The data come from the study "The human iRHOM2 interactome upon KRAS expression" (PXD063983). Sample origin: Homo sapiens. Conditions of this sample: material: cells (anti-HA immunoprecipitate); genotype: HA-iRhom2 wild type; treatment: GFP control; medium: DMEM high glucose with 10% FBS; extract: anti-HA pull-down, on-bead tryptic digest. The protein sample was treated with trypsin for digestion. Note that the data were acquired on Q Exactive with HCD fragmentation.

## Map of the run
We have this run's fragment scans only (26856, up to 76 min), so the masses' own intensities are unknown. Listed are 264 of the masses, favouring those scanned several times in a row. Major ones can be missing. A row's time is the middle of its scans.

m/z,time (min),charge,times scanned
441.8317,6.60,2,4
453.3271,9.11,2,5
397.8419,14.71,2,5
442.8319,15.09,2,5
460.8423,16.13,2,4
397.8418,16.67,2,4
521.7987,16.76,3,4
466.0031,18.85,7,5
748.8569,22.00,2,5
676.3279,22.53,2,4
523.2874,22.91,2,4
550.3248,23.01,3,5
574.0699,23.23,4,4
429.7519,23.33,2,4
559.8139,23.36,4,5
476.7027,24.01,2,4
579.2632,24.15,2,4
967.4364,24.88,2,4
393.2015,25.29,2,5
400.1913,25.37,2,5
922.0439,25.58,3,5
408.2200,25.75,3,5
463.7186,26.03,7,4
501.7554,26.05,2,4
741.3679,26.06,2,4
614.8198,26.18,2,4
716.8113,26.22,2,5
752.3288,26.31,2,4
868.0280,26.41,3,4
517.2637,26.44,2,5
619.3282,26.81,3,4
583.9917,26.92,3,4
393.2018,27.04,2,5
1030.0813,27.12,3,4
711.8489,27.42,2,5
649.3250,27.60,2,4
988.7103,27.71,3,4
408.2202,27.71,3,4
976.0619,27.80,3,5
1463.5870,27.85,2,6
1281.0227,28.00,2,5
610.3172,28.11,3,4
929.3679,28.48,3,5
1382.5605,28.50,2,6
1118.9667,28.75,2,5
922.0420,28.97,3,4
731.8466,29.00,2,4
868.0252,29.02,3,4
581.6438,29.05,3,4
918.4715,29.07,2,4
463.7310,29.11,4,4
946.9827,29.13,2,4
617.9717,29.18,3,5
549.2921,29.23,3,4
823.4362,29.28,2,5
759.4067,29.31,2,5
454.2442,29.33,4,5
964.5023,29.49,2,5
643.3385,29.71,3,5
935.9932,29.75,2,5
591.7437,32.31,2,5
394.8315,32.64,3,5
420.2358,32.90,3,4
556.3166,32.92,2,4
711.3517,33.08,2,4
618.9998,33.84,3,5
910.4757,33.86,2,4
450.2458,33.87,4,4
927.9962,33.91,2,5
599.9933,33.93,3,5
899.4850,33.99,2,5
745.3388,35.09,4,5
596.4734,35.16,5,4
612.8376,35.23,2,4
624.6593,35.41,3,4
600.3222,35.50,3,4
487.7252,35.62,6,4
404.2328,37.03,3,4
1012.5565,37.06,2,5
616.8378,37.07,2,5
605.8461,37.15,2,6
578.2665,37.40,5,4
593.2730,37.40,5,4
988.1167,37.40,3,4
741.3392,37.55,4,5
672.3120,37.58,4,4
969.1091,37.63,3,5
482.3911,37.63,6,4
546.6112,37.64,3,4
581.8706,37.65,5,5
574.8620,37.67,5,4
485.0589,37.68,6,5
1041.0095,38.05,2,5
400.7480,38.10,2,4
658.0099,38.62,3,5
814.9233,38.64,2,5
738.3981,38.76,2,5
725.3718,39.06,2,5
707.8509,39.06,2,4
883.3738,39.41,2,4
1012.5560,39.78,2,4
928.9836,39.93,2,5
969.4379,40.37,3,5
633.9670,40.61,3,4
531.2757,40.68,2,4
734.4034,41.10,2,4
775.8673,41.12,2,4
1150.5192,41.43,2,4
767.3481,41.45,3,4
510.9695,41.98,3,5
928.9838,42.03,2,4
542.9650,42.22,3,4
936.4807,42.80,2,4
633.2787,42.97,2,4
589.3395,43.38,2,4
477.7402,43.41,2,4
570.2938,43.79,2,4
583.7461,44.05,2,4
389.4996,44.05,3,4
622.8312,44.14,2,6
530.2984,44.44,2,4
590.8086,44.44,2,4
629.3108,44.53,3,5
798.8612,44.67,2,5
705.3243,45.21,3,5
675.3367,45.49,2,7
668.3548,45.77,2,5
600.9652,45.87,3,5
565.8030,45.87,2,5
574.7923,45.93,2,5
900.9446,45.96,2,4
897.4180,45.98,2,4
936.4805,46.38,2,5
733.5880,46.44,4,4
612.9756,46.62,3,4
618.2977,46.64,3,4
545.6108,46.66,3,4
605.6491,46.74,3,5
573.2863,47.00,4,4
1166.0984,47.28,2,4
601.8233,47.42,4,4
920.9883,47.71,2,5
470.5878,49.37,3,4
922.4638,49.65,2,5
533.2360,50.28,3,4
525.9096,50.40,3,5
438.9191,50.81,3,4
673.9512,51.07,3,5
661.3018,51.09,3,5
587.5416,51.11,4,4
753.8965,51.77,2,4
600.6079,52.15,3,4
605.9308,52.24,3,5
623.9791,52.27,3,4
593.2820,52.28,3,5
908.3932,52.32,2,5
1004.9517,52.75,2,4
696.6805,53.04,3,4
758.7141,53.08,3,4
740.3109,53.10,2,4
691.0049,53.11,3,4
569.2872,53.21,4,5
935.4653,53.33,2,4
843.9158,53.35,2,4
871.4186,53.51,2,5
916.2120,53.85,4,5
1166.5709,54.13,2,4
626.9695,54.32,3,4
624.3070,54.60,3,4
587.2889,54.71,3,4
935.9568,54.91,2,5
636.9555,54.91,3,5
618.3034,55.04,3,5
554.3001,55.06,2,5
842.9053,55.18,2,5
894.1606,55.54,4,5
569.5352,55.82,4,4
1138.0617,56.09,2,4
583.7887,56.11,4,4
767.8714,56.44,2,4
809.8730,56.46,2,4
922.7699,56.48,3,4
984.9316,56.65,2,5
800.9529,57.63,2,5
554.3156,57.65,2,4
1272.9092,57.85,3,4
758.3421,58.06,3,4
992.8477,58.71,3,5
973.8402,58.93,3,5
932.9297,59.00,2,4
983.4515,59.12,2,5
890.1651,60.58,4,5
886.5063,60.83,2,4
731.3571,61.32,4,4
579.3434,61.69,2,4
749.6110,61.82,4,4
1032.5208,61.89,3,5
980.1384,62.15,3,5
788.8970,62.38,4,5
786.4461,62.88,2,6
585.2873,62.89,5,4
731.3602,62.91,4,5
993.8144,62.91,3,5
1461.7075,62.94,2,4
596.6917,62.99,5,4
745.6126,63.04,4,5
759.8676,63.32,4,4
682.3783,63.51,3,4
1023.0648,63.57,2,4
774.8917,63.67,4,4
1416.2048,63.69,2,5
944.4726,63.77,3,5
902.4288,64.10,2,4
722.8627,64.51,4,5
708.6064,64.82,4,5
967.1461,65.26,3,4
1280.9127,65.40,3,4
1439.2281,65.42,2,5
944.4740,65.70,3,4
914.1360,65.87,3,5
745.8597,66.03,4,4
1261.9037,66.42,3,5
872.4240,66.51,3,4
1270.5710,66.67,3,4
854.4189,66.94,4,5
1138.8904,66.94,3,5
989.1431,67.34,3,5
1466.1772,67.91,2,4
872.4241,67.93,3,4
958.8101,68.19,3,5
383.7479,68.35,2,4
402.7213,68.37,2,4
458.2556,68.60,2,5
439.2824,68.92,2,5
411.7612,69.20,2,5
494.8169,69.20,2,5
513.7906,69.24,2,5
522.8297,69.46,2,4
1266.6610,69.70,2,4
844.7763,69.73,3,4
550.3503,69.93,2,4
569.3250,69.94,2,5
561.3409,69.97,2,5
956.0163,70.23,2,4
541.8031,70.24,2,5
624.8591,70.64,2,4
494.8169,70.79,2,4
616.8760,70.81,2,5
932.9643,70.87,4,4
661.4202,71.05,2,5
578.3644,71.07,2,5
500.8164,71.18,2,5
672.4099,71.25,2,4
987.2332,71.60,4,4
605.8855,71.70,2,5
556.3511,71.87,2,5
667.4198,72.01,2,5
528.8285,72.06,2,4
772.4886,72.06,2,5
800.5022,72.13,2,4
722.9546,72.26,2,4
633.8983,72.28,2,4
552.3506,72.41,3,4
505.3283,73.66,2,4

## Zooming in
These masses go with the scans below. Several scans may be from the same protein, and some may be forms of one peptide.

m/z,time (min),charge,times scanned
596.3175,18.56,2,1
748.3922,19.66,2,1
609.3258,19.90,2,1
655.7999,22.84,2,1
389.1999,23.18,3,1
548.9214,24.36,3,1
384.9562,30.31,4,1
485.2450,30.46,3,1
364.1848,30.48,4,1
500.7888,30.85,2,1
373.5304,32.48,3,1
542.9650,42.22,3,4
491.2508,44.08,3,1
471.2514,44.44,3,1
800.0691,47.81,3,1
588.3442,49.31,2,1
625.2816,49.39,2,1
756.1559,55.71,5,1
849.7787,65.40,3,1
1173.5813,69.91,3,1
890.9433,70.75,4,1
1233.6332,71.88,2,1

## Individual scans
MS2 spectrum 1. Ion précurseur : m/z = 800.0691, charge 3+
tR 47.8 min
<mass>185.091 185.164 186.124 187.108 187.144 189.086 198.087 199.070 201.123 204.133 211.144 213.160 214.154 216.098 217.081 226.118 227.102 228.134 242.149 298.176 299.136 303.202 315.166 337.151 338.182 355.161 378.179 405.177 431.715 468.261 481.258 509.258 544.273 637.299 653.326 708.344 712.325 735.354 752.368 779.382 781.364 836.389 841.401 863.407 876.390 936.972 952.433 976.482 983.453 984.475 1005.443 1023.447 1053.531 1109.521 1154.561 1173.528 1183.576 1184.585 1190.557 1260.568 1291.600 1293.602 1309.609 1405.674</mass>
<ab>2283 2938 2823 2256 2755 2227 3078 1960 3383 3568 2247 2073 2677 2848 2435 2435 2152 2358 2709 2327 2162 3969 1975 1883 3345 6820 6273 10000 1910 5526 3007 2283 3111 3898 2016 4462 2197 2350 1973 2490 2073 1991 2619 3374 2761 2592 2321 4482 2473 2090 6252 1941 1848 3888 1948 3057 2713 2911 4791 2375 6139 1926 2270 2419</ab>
Possible identities:
1. QLFHPEQ[Ammonia-loss]LITGKEDAANNYAR | 0.65
2. Q[Ammonia-loss]LFHPEQLITGKEDAANNYAR | 0.05
The doubt is over which residue is modified.
Source protein: Tubulin alpha-1B chain (TUBA1B, P68363) (or a close relative), if the peptide is right
Fragment matches for the leading candidate:
* 637.299 = y5
* 708.344 = y6
* 779.382 = y7
* 1023.447 = y9
* 1309.609 = y12
* 936.972 = y17++
* 242.149 = b2
* 752.368 = b6
* 863.407 = b7
* 976.482 = b8
* 876.390 = y8-H2O
* 1005.443 = y9-H2O
* 1190.557 = y11-H2O
* 1291.600 = y12-H2O
* 1405.674 = y13-NH3
* 509.258 = b4-NH3
* 735.354 = b6-NH3
* 214.154 = a2
* 315.166 = GKE internal

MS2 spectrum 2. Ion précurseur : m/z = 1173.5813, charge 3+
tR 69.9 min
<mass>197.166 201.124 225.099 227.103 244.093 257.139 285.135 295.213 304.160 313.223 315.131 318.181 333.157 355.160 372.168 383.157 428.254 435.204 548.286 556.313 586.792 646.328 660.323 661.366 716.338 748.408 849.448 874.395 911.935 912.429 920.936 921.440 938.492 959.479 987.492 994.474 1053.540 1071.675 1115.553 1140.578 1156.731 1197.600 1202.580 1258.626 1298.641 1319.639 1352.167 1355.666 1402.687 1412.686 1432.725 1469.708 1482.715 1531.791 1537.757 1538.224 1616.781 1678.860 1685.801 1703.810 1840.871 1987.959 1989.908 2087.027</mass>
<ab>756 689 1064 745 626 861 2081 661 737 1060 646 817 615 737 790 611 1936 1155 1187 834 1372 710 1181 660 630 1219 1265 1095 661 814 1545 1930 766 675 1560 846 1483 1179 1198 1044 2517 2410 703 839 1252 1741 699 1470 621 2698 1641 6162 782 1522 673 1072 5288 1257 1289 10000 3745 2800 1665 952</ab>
Possible identities:
1. KLADQC[Carbamidomethyl]TGLQGFLVFHSFGGGTGSGFTSLLMER | 0.99
Source protein: Tubulin alpha-1B chain (TUBA1B, P68363) (or a close relative)
Fragment matches:
* 304.160 = y2
* 435.204 = y3
* 548.286 = y4
* 661.366 = y5
* 748.408 = y6
* 849.448 = y7
* 1053.540 = y9
* 1140.578 = y10
* 1197.600 = y11
* 1298.641 = y12
* 1355.666 = y13
* 1412.686 = y14
* 1469.708 = y15
* 1616.781 = y16
* 1703.810 = y17
* 1840.871 = y18
* 920.936 = y18++
* 1987.959 = y19
* 994.474 = y19++
* 2087.027 = y20
* 1202.580 = y23++
* 313.223 = b3
* 428.254 = b4
* 556.313 = b5
* 716.338 = b6
* 874.395 = b8
* 987.492 = b9
* 1115.553 = b10
* 586.792 = b11++
* 1319.639 = b12
* 660.323 = b12++
* 1432.725 = b13
* 1531.791 = b14
* 1678.860 = b15
* 1685.801 = y17-H2O
* 911.935 = y18-H2O++
* 912.429 = y18-NH3++
* 1537.757 = y29-NH3++
* 295.213 = b3-H2O
* 201.124 = SL internal
* 225.099 = HS internal
* 244.093 = DQ internal
* 257.139 = FH-CO internal
* 285.135 = FH internal
* 315.131 = ADQ internal
* 318.181 = GFL internal
* 333.157 = QGF internal
* 372.168 = FHS internal
* 921.440 = y18++ M+1

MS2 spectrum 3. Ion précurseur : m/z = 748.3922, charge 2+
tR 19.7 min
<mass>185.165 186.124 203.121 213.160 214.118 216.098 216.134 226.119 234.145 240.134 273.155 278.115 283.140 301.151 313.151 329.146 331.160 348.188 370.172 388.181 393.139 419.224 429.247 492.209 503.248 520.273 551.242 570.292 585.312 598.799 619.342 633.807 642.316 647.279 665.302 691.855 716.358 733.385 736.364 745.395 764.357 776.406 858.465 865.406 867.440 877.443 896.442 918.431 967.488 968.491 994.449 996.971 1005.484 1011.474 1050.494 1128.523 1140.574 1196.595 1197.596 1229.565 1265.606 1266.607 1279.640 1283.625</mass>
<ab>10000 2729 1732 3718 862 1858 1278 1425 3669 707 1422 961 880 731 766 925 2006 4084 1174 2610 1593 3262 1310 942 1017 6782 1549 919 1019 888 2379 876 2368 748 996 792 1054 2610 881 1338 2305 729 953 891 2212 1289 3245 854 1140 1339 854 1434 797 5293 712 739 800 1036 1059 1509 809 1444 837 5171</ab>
Possible identities:
1. IVSGKDYNVTANSK | 0.99
Source protein: L-lactate dehydrogenase A chain (LDHA, P00338)
Fragment matches:
* 234.145 = y2
* 348.188 = y3
* 419.224 = y4
* 520.273 = y5
* 619.342 = y6
* 733.385 = y7
* 896.442 = y8
* 1011.474 = y9
* 570.292 = y10++
* 1196.595 = y11
* 598.799 = y11++
* 1283.625 = y12
* 642.316 = y12++
* 691.855 = y13++
* 213.160 = b2
* 877.443 = b8
* 216.134 = y2-H2O
* 331.160 = y3-NH3
* 503.248 = y5-NH3
* 716.358 = y7-NH3
* 994.449 = y9-NH3
* 1265.606 = y12-H2O
* 1266.607 = y12-NH3
* 633.807 = y12-NH3++
* 745.395 = b7-H2O
* 185.165 = a2
* 186.124 = GK internal
* 214.118 = NV internal
* 273.155 = SGK internal
* 278.115 = YN internal
* 301.151 = GKD internal
* 388.181 = SGKD internal
* 393.139 = DYN internal
* 492.209 = DYNV internal
* 1197.596 = y11 M+1

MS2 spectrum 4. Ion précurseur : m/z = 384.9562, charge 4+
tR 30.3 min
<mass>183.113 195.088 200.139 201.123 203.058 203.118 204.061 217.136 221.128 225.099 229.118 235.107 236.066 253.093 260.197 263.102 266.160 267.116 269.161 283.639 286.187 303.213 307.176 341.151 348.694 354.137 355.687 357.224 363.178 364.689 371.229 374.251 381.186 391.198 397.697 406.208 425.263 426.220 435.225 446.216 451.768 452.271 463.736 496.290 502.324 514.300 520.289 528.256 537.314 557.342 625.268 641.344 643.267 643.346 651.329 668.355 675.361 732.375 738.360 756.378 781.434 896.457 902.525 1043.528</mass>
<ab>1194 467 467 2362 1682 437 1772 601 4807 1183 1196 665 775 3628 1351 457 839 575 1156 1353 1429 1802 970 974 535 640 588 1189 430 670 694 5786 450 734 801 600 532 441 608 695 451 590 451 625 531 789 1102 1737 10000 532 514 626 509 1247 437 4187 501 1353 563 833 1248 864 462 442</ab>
Possible identities:
1. LDHKFDLMYAKR | 0.99
Source protein: Tubulin alpha-1B chain (TUBA1B, P68363) (or a close relative)
Fragment matches:
* 303.213 = y2
* 374.251 = y3
* 537.314 = y4
* 269.161 = y4++
* 668.355 = y5
* 781.434 = y6
* 896.457 = y7
* 1043.528 = y8
* 229.118 = b2
* 641.344 = b5
* 756.378 = b6
* 435.225 = b7++
* 286.187 = y2-NH3
* 357.224 = y3-NH3
* 520.289 = y4-NH3
* 651.329 = y5-NH3
* 738.360 = b6-H2O
* 426.220 = b7-H2O++
* 201.123 = a2
* 200.139 = AK internal
* 225.099 = DH-CO internal
* 235.107 = YA internal
* 253.093 = DH internal
* 263.102 = FD internal
* 266.160 = HK internal
* 381.186 = DHK internal
* 391.198 = KFD internal
* 528.256 = DHKF internal

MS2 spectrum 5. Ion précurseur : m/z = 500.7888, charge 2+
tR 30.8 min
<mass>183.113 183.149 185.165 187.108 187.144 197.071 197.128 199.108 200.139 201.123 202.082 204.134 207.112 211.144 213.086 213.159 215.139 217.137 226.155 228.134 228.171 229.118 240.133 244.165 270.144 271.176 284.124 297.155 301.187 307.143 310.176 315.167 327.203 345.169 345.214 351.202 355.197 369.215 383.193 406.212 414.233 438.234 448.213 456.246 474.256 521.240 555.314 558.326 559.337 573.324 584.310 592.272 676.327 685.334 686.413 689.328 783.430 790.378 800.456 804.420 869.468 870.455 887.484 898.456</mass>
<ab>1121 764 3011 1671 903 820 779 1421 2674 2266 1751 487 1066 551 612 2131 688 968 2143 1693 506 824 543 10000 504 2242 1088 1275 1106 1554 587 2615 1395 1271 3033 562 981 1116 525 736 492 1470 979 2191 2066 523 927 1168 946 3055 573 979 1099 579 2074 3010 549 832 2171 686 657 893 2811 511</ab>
Possible identities:
1. LSNLVETPK | 0.99
Source protein: Histone lysine demethylase PHF8 (PHF8, Q9UPP1)
Fragment matches:
* 244.165 = y2
* 345.214 = y3
* 474.256 = y4
* 573.324 = y5
* 686.413 = y6
* 800.456 = y7
* 887.484 = y8
* 201.123 = b2
* 315.167 = b3
* 226.155 = y2-H2O
* 327.203 = y3-H2O
* 456.246 = y4-H2O
* 229.118 = y4-NH3++
* 555.314 = y5-H2O
* 783.430 = y7-NH3
* 869.468 = y8-H2O
* 870.455 = y8-NH3
* 183.113 = b2-H2O
* 297.155 = b3-H2O
* 185.165 = LV-CO internal
* 199.108 = TP internal
* 200.139 = NL-CO internal
* 202.082 = SN internal
* 213.159 = LV internal
* 228.134 = NL internal
* 414.233 = SNLV internal

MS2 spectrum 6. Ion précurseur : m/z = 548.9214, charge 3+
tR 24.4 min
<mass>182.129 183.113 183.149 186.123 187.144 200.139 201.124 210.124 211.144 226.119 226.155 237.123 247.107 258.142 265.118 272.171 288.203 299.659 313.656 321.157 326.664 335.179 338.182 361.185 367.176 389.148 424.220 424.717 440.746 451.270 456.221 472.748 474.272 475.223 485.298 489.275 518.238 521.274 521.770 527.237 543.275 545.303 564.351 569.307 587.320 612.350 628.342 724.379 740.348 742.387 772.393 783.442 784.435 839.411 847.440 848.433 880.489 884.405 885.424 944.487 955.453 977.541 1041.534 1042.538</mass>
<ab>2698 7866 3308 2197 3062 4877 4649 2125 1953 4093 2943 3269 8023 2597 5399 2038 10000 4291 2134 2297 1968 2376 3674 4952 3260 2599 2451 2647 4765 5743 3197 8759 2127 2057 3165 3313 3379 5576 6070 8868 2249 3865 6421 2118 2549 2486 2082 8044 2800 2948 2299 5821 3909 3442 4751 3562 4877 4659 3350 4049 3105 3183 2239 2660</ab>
Possible identities:
1. HGK[Carbamidomethyl]YM[Oxidation]AC[Carbamidomethyl]C[Carbamidomethyl]LLYR | 0.20
2. [Carbamidomethyl]-HGKYM[Oxidation]AC[Carbamidomethyl]C[Carbamidomethyl]LLYR | 0.10
3. H[Carbamidomethyl]GKYM[Oxidation]AC[Carbamidomethyl]C[Carbamidomethyl]LLYR | 0.05
The doubt is over which residue is modified.
Source protein: Tubulin alpha-1B chain (TUBA1B, P68363) (or a close relative), if the peptide is right
Fragment matches for the leading candidate:
* 338.182 = y2
* 451.270 = y3
* 564.351 = y4
* 724.379 = y5
* 884.405 = y6
* 955.453 = y7
* 543.275 = b4
* 321.157 = y2-NH3

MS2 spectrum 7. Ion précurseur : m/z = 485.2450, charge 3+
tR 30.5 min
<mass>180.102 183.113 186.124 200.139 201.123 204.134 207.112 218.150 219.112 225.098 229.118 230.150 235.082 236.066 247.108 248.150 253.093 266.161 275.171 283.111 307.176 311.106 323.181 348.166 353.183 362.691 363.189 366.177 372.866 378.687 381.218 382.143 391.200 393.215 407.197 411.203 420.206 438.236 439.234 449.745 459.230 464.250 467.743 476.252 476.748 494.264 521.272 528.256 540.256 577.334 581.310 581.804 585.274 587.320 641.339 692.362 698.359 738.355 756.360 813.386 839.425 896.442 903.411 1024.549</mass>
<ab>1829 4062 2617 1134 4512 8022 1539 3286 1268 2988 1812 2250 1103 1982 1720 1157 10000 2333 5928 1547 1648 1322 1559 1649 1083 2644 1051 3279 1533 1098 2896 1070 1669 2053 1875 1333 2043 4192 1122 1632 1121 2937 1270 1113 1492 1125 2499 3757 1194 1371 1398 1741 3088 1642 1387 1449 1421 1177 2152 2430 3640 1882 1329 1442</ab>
Possible identities: unassigned

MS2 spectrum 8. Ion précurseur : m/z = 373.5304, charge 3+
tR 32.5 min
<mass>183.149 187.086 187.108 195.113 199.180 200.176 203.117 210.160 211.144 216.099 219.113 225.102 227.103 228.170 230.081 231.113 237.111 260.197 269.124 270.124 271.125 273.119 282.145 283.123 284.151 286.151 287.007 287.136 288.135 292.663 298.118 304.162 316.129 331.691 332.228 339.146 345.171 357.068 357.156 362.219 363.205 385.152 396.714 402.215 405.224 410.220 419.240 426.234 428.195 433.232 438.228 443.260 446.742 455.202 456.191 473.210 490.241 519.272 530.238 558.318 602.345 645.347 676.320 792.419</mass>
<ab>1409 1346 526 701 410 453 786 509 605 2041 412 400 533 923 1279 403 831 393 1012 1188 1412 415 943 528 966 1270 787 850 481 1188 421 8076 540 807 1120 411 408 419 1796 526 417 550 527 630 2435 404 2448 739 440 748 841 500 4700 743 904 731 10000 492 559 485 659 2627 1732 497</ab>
Possible identities:
1. KVSQWWER | 0.98
Source protein: Very-long-chain (3R)-3-hydroxyacyl-CoA dehydratase 3 (HACD3, Q9P035)
Fragment matches:
* 304.162 = y2
* 490.241 = y3
* 676.320 = y4
* 228.170 = b2
* 443.260 = b4
* 286.151 = y2-H2O
* 287.136 = y2-NH3
* 473.210 = y3-NH3
* 237.111 = y3-NH3++
* 210.160 = b2-H2O
* 211.144 = b2-NH3
* 426.234 = b4-NH3
* 200.176 = a2

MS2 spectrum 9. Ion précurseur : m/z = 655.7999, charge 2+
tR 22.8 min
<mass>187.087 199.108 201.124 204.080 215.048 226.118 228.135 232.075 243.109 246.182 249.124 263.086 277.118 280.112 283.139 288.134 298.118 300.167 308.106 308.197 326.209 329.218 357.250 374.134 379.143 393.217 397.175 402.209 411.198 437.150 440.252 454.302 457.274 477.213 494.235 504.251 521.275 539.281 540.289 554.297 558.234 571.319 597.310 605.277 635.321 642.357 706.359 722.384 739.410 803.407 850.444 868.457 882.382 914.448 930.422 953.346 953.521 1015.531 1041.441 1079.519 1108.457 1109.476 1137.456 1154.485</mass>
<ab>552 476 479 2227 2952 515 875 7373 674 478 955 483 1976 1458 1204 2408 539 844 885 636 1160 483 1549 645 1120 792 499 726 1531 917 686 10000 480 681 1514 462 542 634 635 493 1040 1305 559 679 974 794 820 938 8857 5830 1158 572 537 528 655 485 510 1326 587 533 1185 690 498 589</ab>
Possible identities:
1. AC[Carbamidomethyl]FEPANQM[Oxidation]VK | 0.99
Source protein: Tubulin alpha-1B chain (TUBA1B, P68363) (or a close relative)
Fragment matches:
* 246.182 = y2
* 393.217 = y3
* 521.275 = y4
* 635.321 = y5
* 706.359 = y6
* 803.407 = y7
* 402.209 = y7++
* 1079.519 = y9
* 232.075 = b2
* 379.143 = b3
* 329.218 = y3-CH4SO
* 457.274 = y4-CH4SO
* 504.251 = y4-NH3
* 571.319 = y5-CH4SO
* 642.357 = y6-CH4SO
* 739.410 = y7-CH4SO
* 868.457 = y8-CH4SO
* 914.448 = y8-H2O
* 204.080 = a2
* 283.139 = PAN internal
* 411.198 = PANQ internal
* 437.150 = C[Carbamidomethyl]FE internal
* 558.234 = PANQM[Oxidation] internal

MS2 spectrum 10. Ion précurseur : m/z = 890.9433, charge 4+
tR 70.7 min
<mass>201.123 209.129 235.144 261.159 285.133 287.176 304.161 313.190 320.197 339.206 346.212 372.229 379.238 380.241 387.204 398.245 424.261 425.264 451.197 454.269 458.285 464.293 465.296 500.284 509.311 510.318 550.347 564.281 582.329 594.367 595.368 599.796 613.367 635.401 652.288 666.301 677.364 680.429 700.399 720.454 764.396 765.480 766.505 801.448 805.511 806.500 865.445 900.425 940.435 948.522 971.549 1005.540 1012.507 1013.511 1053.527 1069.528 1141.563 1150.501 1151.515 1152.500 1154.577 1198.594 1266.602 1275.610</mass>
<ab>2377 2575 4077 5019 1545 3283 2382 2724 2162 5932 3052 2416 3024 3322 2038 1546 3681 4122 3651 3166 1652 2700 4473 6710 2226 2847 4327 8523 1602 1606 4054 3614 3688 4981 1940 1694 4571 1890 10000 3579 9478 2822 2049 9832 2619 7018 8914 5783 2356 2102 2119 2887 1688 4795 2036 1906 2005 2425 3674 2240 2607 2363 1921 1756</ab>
Possible identities:
1. [Delta:H(2)C(2)]-KLADQC[Carbamidomethyl]TGLQGFLVFHSFGGGTGSGFTSLLM[Oxidation]ER | 0.40
Source protein: Tubulin alpha-1B chain (TUBA1B, P68363) (or a close relative), if the peptide is right
Fragment matches:
* 304.161 = y2
* 451.197 = y3
* 564.281 = y4
* 677.364 = y5
* 764.396 = y6
* 865.445 = y7
* 1012.507 = y8
* 1069.528 = y9
* 454.269 = b4
* 582.329 = b5
* 900.425 = b8
* 1013.511 = b9
* 1141.563 = b10
* 1198.594 = b11
* 599.796 = b11++
* 500.284 = y4-CH4SO
* 613.367 = y5-CH4SO
* 700.399 = y6-CH4SO
* 801.448 = y7-CH4SO
* 1005.540 = y9-CH4SO
* 1266.602 = b25-NH3++

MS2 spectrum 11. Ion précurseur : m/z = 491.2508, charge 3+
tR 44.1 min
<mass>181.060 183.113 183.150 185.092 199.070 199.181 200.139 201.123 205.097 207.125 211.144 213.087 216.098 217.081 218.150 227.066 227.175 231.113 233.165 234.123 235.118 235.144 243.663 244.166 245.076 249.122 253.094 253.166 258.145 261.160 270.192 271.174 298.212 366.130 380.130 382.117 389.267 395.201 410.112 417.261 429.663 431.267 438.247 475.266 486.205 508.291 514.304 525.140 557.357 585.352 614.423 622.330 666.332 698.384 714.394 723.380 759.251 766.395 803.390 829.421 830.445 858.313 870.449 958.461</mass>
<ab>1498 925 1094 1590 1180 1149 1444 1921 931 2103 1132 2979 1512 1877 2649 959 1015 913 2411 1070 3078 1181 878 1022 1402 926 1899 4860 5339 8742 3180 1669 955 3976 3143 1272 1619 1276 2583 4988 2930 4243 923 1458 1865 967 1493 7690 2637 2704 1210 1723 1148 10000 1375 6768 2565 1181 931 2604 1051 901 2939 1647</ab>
Possible identities:
1. C[Pyro-carbamidomethyl]EHDPHVLLAVAK | 0.55
Source protein: Pre-mRNA-processing factor 6 (PRPF6, O94906), if the peptide is right
Fragment matches:
* 218.150 = y2
* 614.423 = y6
* 410.112 = b3
* 525.140 = b4
* 759.251 = b6
* 380.130 = b6++
* 858.313 = b7
* 429.663 = b7++
* 486.205 = b8++
* 200.139 = y2-H2O
* 201.123 = y2-NH3
* 382.117 = a3
* 298.212 = LLA internal

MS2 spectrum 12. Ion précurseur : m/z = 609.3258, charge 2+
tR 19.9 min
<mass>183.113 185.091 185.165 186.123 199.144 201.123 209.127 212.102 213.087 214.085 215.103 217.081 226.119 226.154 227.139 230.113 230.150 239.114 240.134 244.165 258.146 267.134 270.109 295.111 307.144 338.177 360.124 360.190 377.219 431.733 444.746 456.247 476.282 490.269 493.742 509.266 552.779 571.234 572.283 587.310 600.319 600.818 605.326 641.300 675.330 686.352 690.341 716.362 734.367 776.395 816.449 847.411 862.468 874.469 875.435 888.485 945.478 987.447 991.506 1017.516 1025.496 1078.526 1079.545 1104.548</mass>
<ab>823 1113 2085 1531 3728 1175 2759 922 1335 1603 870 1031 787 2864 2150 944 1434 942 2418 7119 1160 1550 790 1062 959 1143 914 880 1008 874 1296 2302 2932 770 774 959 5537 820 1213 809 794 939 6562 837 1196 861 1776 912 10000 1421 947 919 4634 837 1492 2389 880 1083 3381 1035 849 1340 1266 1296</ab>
Possible identities: unassigned

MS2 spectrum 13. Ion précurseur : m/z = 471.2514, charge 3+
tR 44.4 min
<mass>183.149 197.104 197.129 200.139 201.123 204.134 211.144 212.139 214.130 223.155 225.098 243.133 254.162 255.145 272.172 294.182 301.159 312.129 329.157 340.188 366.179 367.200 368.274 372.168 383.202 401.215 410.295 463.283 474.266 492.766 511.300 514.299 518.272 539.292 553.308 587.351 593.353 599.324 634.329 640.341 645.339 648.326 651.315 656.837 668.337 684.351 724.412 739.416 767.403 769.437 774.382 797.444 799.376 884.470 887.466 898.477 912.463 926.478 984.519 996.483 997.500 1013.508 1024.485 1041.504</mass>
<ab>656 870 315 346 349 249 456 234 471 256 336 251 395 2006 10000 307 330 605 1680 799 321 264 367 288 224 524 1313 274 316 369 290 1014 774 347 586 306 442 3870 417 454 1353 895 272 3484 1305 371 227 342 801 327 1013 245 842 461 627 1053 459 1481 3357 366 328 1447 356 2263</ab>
Possible identities:
1. VN[Deamidated]GRPLEMIEPR | 0.99
Source protein: Small ribosomal subunit protein uS9 (RPS16, P62249)
Fragment matches:
* 272.172 = y2
* 401.215 = y3
* 514.299 = y4
* 645.339 = y5
* 774.382 = y6
* 887.466 = y7
* 984.519 = y8
* 492.766 = y8++
* 599.324 = y10++
* 656.837 = y11++
* 767.403 = b7
* 254.162 = y2-H2O
* 255.145 = y2-NH3
* 383.202 = y3-H2O
* 648.326 = y11-NH3++
* 183.149 = PL-CO internal
* 211.144 = PL internal
* 214.130 = GR internal
* 243.133 = LE internal
* 329.157 = N[Deamidated]GR internal
* 340.188 = PLE internal

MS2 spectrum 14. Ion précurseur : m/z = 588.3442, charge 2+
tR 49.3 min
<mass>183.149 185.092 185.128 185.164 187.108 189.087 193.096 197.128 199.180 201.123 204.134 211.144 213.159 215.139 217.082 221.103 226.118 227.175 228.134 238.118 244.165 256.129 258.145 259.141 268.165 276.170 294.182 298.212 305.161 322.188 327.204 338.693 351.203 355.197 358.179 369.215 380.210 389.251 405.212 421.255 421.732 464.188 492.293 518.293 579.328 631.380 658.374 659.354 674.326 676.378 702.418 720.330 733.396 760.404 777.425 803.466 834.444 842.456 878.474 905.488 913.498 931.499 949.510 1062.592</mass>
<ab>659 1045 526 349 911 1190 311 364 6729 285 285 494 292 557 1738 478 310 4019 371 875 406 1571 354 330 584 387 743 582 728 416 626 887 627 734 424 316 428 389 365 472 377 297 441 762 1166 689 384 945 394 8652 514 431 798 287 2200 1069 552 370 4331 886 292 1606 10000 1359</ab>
Possible identities:
1. ILATTPSAVFR | 0.99
Source protein: Aladin (AAAS, Q9NRG9)
Fragment matches:
* 322.188 = y2
* 421.255 = y3
* 492.293 = y4
* 579.328 = y5
* 676.378 = y6
* 338.693 = y6++
* 777.425 = y7
* 878.474 = y8
* 949.510 = y9
* 1062.592 = y10
* 227.175 = b2
* 298.212 = b3
* 305.161 = y2-NH3
* 659.354 = y6-NH3
* 760.404 = y7-NH3
* 380.210 = y7-H2O++
* 931.499 = y9-H2O
* 199.180 = a2
* 185.092 = PS internal
* 185.128 = LA internal
* 238.118 = PSA-H2O internal
* 256.129 = PSA internal
* 258.145 = SAV internal
* 355.197 = PSAV internal
* 405.212 = SAVF internal

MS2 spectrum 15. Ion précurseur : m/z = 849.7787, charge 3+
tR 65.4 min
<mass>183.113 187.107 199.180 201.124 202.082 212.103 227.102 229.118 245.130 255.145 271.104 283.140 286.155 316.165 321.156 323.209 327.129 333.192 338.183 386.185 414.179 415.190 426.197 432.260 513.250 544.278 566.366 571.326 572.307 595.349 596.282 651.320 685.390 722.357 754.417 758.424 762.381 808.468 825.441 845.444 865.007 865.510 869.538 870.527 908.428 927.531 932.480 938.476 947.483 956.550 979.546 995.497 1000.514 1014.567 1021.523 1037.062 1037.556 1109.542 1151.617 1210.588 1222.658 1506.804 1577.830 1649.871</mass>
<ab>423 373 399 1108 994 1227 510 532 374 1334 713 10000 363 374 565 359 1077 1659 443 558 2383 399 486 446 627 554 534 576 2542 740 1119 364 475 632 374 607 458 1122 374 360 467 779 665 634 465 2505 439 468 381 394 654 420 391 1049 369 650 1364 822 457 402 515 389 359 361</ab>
Possible identities:
1. [Delta:H(2)C(2)]-AGQMVTVWAAGAGVAHSPPSTLVWK | 0.40
Source protein: Lamin-B2 (LMNB2, Q03252), if the peptide is right
Fragment matches:
* 333.192 = y2
* 432.260 = y3
* 927.531 = y8
* 1014.567 = y9
* 1151.617 = y10
* 1222.658 = y11
* 1506.804 = y15
* 1577.830 = y16
* 283.140 = b3
* 414.179 = b4
* 513.250 = b5
* 316.165 = y2-NH3
* 596.282 = b6-H2O
* 255.145 = a3
* 386.185 = a4
* 183.113 = VT-H2O internal
* 201.124 = VT internal
* 286.155 = VW internal
* 595.349 = PPSTLV internal

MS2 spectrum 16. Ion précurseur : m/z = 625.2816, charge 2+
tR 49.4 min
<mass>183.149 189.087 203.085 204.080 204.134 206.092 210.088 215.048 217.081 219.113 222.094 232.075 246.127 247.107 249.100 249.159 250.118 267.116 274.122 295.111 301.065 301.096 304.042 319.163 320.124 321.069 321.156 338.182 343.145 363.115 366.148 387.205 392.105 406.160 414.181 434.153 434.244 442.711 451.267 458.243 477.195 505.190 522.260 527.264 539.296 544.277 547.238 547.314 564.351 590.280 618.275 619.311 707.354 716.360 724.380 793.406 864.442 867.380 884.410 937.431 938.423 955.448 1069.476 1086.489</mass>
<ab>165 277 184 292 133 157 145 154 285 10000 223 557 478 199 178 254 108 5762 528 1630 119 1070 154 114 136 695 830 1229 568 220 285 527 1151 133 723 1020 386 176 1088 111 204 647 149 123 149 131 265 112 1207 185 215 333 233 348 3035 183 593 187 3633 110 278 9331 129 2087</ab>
Possible identities:
1. YMAC[Carbamidomethyl]C[Carbamidomethyl]LLYR | 0.99
Source protein: Tubulin alpha-1B chain (TUBA1B, P68363) (or a close relative)
Fragment matches:
* 338.182 = y2
* 451.267 = y3
* 564.351 = y4
* 724.380 = y5
* 884.410 = y6
* 442.711 = y6++
* 955.448 = y7
* 1086.489 = y8
* 295.111 = b2
* 366.148 = b3
* 321.156 = y2-NH3
* 434.244 = y3-NH3
* 707.354 = y5-NH3
* 867.380 = y6-NH3
* 938.423 = y7-NH3
* 267.116 = a2
* 203.085 = MA internal
* 204.080 = AC[Carbamidomethyl]-CO internal
* 232.075 = AC[Carbamidomethyl] internal
* 246.127 = C[Carbamidomethyl]L-CO internal
* 274.122 = C[Carbamidomethyl]L internal
* 321.069 = C[Carbamidomethyl]C[Carbamidomethyl] internal
* 363.115 = MAC[Carbamidomethyl] internal
* 387.205 = C[Carbamidomethyl]LL internal
* 392.105 = AC[Carbamidomethyl]C[Carbamidomethyl] internal
* 434.153 = C[Carbamidomethyl]C[Carbamidomethyl]L internal
* 505.190 = AC[Carbamidomethyl]C[Carbamidomethyl]L internal
* 547.238 = C[Carbamidomethyl]C[Carbamidomethyl]LL internal

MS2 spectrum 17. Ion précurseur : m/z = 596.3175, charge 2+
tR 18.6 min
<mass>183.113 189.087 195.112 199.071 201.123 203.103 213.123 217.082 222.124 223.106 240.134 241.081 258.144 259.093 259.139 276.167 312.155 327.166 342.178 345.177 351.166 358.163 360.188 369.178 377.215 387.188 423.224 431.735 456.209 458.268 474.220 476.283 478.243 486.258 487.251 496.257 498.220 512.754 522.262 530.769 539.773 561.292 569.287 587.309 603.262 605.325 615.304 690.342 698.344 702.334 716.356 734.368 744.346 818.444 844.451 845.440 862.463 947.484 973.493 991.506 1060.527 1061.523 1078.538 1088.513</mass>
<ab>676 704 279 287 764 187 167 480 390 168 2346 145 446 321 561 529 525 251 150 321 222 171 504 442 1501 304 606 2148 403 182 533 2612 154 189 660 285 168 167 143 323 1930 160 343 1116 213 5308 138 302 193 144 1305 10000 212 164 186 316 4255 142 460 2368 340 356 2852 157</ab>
Possible identities:
1. ISEKEEVTTR | 0.99
Source protein: Lamin-B2 (LMNB2, Q03252)
Fragment matches:
* 276.167 = y2
* 377.215 = y3
* 476.283 = y4
* 605.325 = y5
* 734.368 = y6
* 862.463 = y7
* 431.735 = y7++
* 991.506 = y8
* 496.257 = y8++
* 1078.538 = y9
* 539.773 = y9++
* 201.123 = b2
* 587.309 = b5
* 259.139 = y2-NH3
* 360.188 = y3-NH3
* 844.451 = y7-H2O
* 845.440 = y7-NH3
* 423.224 = y7-NH3++
* 973.493 = y8-H2O
* 487.251 = y8-H2O++
* 1060.527 = y9-H2O
* 530.769 = y9-H2O++
* 183.113 = b2-H2O
* 312.155 = b3-H2O
* 569.287 = b5-H2O
* 189.087 = SE-CO internal
* 199.071 = SE-H2O internal
* 203.103 = TT internal
* 217.082 = SE internal
* 240.134 = EK-H2O internal
* 241.081 = EE-H2O internal
* 258.144 = EK internal
* 259.093 = EE internal
* 327.166 = SEK-H2O internal
* 345.177 = SEK internal
* 358.163 = EEV internal
* 369.178 = EKE-H2O internal
* 387.188 = EKE internal
* 474.220 = SEKE internal
* 486.258 = KEEV internal
* 1061.523 = y9-H2O M+1

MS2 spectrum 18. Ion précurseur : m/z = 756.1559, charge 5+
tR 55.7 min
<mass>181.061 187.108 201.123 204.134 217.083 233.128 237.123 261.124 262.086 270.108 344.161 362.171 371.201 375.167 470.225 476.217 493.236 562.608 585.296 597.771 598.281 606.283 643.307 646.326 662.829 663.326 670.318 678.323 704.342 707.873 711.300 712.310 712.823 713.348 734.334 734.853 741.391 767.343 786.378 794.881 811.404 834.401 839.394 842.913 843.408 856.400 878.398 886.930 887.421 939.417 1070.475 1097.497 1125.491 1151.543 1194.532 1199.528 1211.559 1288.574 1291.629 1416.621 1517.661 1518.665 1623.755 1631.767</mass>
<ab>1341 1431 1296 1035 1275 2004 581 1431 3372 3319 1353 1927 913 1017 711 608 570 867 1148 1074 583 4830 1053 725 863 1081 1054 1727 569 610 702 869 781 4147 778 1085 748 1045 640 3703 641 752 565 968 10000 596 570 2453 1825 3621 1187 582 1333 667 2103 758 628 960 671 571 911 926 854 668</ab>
Possible identities:
1. NM[Oxidation]ITQYWPDRETAPGDISPYTIPEEDRHC[Carbamidomethyl]IR | 0.90
Source protein: Importin-7 (IPO7, O95373)
Fragment matches:
* 585.296 = y4
* 741.391 = y5
* 371.201 = y5++
* 493.236 = y7++
* 1211.559 = y9
* 606.283 = y9++
* 662.829 = y10++
* 713.348 = y11++
* 794.881 = y12++
* 843.408 = y13++
* 562.608 = y13+++
* 886.930 = y14++
* 262.086 = b2
* 375.167 = b3
* 476.217 = b4
* 767.343 = b6
* 839.394 = y6-NH3
* 1194.532 = y9-NH3
* 597.771 = y9-NH3++
* 704.342 = y11-H2O++
* 834.401 = y13-H2O++
* 201.123 = IS internal
* 233.128 = PY-CO internal
* 261.124 = PY internal
* 270.108 = PGD internal
* 344.161 = PYT-H2O internal
* 362.171 = PYT internal
* 470.225 = PGDIS internal
* 670.318 = PDRETA internal
* 663.326 = y10++ M+1

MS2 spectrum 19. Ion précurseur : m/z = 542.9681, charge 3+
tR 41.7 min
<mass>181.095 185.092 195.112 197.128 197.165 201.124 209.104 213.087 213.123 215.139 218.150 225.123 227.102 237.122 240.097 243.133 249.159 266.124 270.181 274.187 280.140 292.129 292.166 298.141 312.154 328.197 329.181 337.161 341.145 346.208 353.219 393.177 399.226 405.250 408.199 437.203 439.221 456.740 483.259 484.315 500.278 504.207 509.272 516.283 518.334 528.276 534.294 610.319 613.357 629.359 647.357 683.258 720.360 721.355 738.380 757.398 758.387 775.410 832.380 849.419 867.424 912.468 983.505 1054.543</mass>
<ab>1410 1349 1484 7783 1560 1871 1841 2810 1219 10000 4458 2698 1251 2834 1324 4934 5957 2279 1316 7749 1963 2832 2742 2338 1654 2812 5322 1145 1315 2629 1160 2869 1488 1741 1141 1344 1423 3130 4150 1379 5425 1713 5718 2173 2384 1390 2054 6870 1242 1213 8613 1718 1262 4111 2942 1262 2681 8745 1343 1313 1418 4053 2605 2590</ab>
Possible identities:
1. LYKLELEQTYQAK | 0.90
Source protein: Lamin-B2 (LMNB2, Q03252)
Fragment matches:
* 218.150 = y2
* 346.208 = y3
* 509.272 = y4
* 610.319 = y5
* 738.380 = y6
* 867.424 = y7
* 757.398 = y12++
* 405.250 = b3
* 518.334 = b4
* 201.124 = y2-NH3
* 328.197 = y3-H2O
* 329.181 = y3-NH3
* 721.355 = y6-NH3
* 500.278 = b8-H2O++
* 249.159 = a2
* 393.177 = QTY internal
* 484.315 = KLEL internal
* 534.294 = YKLE internal
Probable co-eluting peptide: ELETVAAHQFPEVR (3+, m/z 542.62): b2 243.133, y2 274.187, y6 775.410, y7 912.468, y8 983.505, y9 1054.543

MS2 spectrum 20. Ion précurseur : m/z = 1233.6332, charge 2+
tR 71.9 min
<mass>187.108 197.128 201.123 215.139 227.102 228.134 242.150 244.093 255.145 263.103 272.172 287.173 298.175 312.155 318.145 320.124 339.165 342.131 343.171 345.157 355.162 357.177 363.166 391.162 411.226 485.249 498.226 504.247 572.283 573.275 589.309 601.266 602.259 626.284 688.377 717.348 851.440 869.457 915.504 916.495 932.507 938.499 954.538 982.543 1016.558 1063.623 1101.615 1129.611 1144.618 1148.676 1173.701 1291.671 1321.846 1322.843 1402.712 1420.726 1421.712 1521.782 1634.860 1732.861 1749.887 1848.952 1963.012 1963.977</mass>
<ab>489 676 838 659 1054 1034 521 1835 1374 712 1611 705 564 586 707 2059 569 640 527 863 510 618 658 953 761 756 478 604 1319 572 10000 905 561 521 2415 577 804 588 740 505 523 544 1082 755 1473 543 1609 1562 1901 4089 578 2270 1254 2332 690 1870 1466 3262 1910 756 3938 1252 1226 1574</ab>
Possible identities: no confident match

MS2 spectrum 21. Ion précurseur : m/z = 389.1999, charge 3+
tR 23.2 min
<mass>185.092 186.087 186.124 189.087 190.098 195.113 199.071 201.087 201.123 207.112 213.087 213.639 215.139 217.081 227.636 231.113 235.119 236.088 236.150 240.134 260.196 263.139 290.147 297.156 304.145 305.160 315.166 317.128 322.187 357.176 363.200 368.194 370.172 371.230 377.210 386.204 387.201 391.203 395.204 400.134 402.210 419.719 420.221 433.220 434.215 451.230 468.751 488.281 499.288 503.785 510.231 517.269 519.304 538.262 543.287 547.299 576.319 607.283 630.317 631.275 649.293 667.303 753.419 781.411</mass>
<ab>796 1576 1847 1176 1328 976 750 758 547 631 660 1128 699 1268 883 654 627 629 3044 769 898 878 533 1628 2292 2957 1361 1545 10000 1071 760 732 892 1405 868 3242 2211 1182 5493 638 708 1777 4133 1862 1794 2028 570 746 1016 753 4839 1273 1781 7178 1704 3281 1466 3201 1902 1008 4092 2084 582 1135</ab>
Possible identities:
1. GKEALESEFR | 0.99
Source protein: Exocyst complex component 7 (EXOC7, Q9UPT5)
Fragment matches:
* 322.187 = y2
* 451.230 = y3
* 538.262 = y4
* 667.303 = y5
* 186.124 = b2
* 315.166 = b3
* 386.204 = b4
* 499.288 = b5
* 305.160 = y2-NH3
* 433.220 = y3-H2O
* 649.293 = y5-H2O
* 297.156 = b3-H2O
* 368.194 = b4-H2O
* 185.092 = b4-NH3++

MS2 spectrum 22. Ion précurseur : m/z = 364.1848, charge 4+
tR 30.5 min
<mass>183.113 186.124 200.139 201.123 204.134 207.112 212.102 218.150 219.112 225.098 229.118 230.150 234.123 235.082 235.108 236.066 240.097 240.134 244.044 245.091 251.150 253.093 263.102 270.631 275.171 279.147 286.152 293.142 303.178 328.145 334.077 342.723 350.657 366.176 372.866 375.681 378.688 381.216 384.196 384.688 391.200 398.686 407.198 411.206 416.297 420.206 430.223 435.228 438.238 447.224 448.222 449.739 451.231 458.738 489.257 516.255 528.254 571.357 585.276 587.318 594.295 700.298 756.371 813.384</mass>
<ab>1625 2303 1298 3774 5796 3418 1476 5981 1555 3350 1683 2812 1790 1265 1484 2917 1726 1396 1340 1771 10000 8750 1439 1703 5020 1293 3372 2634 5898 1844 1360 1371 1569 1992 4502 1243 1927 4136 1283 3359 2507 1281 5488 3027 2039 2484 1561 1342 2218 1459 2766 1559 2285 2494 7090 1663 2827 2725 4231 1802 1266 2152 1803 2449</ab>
Possible identities: no reliable match

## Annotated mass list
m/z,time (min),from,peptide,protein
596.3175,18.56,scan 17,ISEKEEVTTR,LMNB2
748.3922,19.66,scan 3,IVSGKDYNVTANSK,LDHA
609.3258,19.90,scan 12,unassigned,-
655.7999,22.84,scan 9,AC[Carbamidomethyl]FEPANQM[Oxidation]VK,TUBA1B (or a close relative)
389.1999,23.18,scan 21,GKEALESEFR,EXOC7
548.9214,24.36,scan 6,HGK[Carbamidomethyl]YM[Oxidation]AC[Carbamidomethyl]C[Carbamidomethyl]LLYR (only a guess),"TUBA1B (or a close relative), if the peptide is right"
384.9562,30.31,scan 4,LDHKFDLMYAKR,TUBA1B (or a close relative)
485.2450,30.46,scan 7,unassigned,-
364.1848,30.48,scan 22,unassigned,-
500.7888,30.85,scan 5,LSNLVETPK,PHF8
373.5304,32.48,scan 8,KVSQWWER,HACD3
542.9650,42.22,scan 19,LYKLELEQTYQAK,LMNB2
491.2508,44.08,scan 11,C[Pyro-carbamidomethyl]EHDPHVLLAVAK (uncertain),"PRPF6, if the peptide is right"
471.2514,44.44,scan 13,VN[Deamidated]GRPLEMIEPR,RPS16
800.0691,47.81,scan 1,QLFHPEQ[Ammonia-loss]LITGKEDAANNYAR (uncertain),"TUBA1B (or a close relative), if the peptide is right"
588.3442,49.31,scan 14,ILATTPSAVFR,AAAS
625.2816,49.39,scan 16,YMAC[Carbamidomethyl]C[Carbamidomethyl]LLYR,TUBA1B (or a close relative)
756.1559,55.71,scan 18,NM[Oxidation]ITQYWPDRETAPGDISPYTIPEEDRHC[Carbamidomethyl]IR,IPO7
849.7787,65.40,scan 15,[Delta:H(2)C(2)]-AGQMVTVWAAGAGVAHSPPSTLVWK (only a guess),"LMNB2, if the peptide is right"
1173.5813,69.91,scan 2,KLADQC[Carbamidomethyl]TGLQGFLVFHSFGGGTGSGFTSLLMER,TUBA1B (or a close relative)
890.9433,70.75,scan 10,[Delta:H(2)C(2)]-KLADQC[Carbamidomethyl]TGLQGFLVFHSFGGGTGSGFTSLLM[Oxidation]ER (only a guess),"TUBA1B (or a close relative), if the peptide is right"
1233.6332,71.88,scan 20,unassigned,-

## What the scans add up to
- Scans 2, 4, 9 and 16: 4 peptides of Tubulin alpha-1B chain (TUBA1B, P68363). These scans cover residues 124-156, 294-304, 312-320 and 391-402 of its 451 residues. Each could also come from a close relative. Scans 1, 6 and 10 may belong here too.
- Scans 17 and 19: 2 peptides of Lamin-B2 (LMNB2, Q03252). These scans cover residues 78-87 and 273-285 of its 620 residues. Scan 15 may belong here too.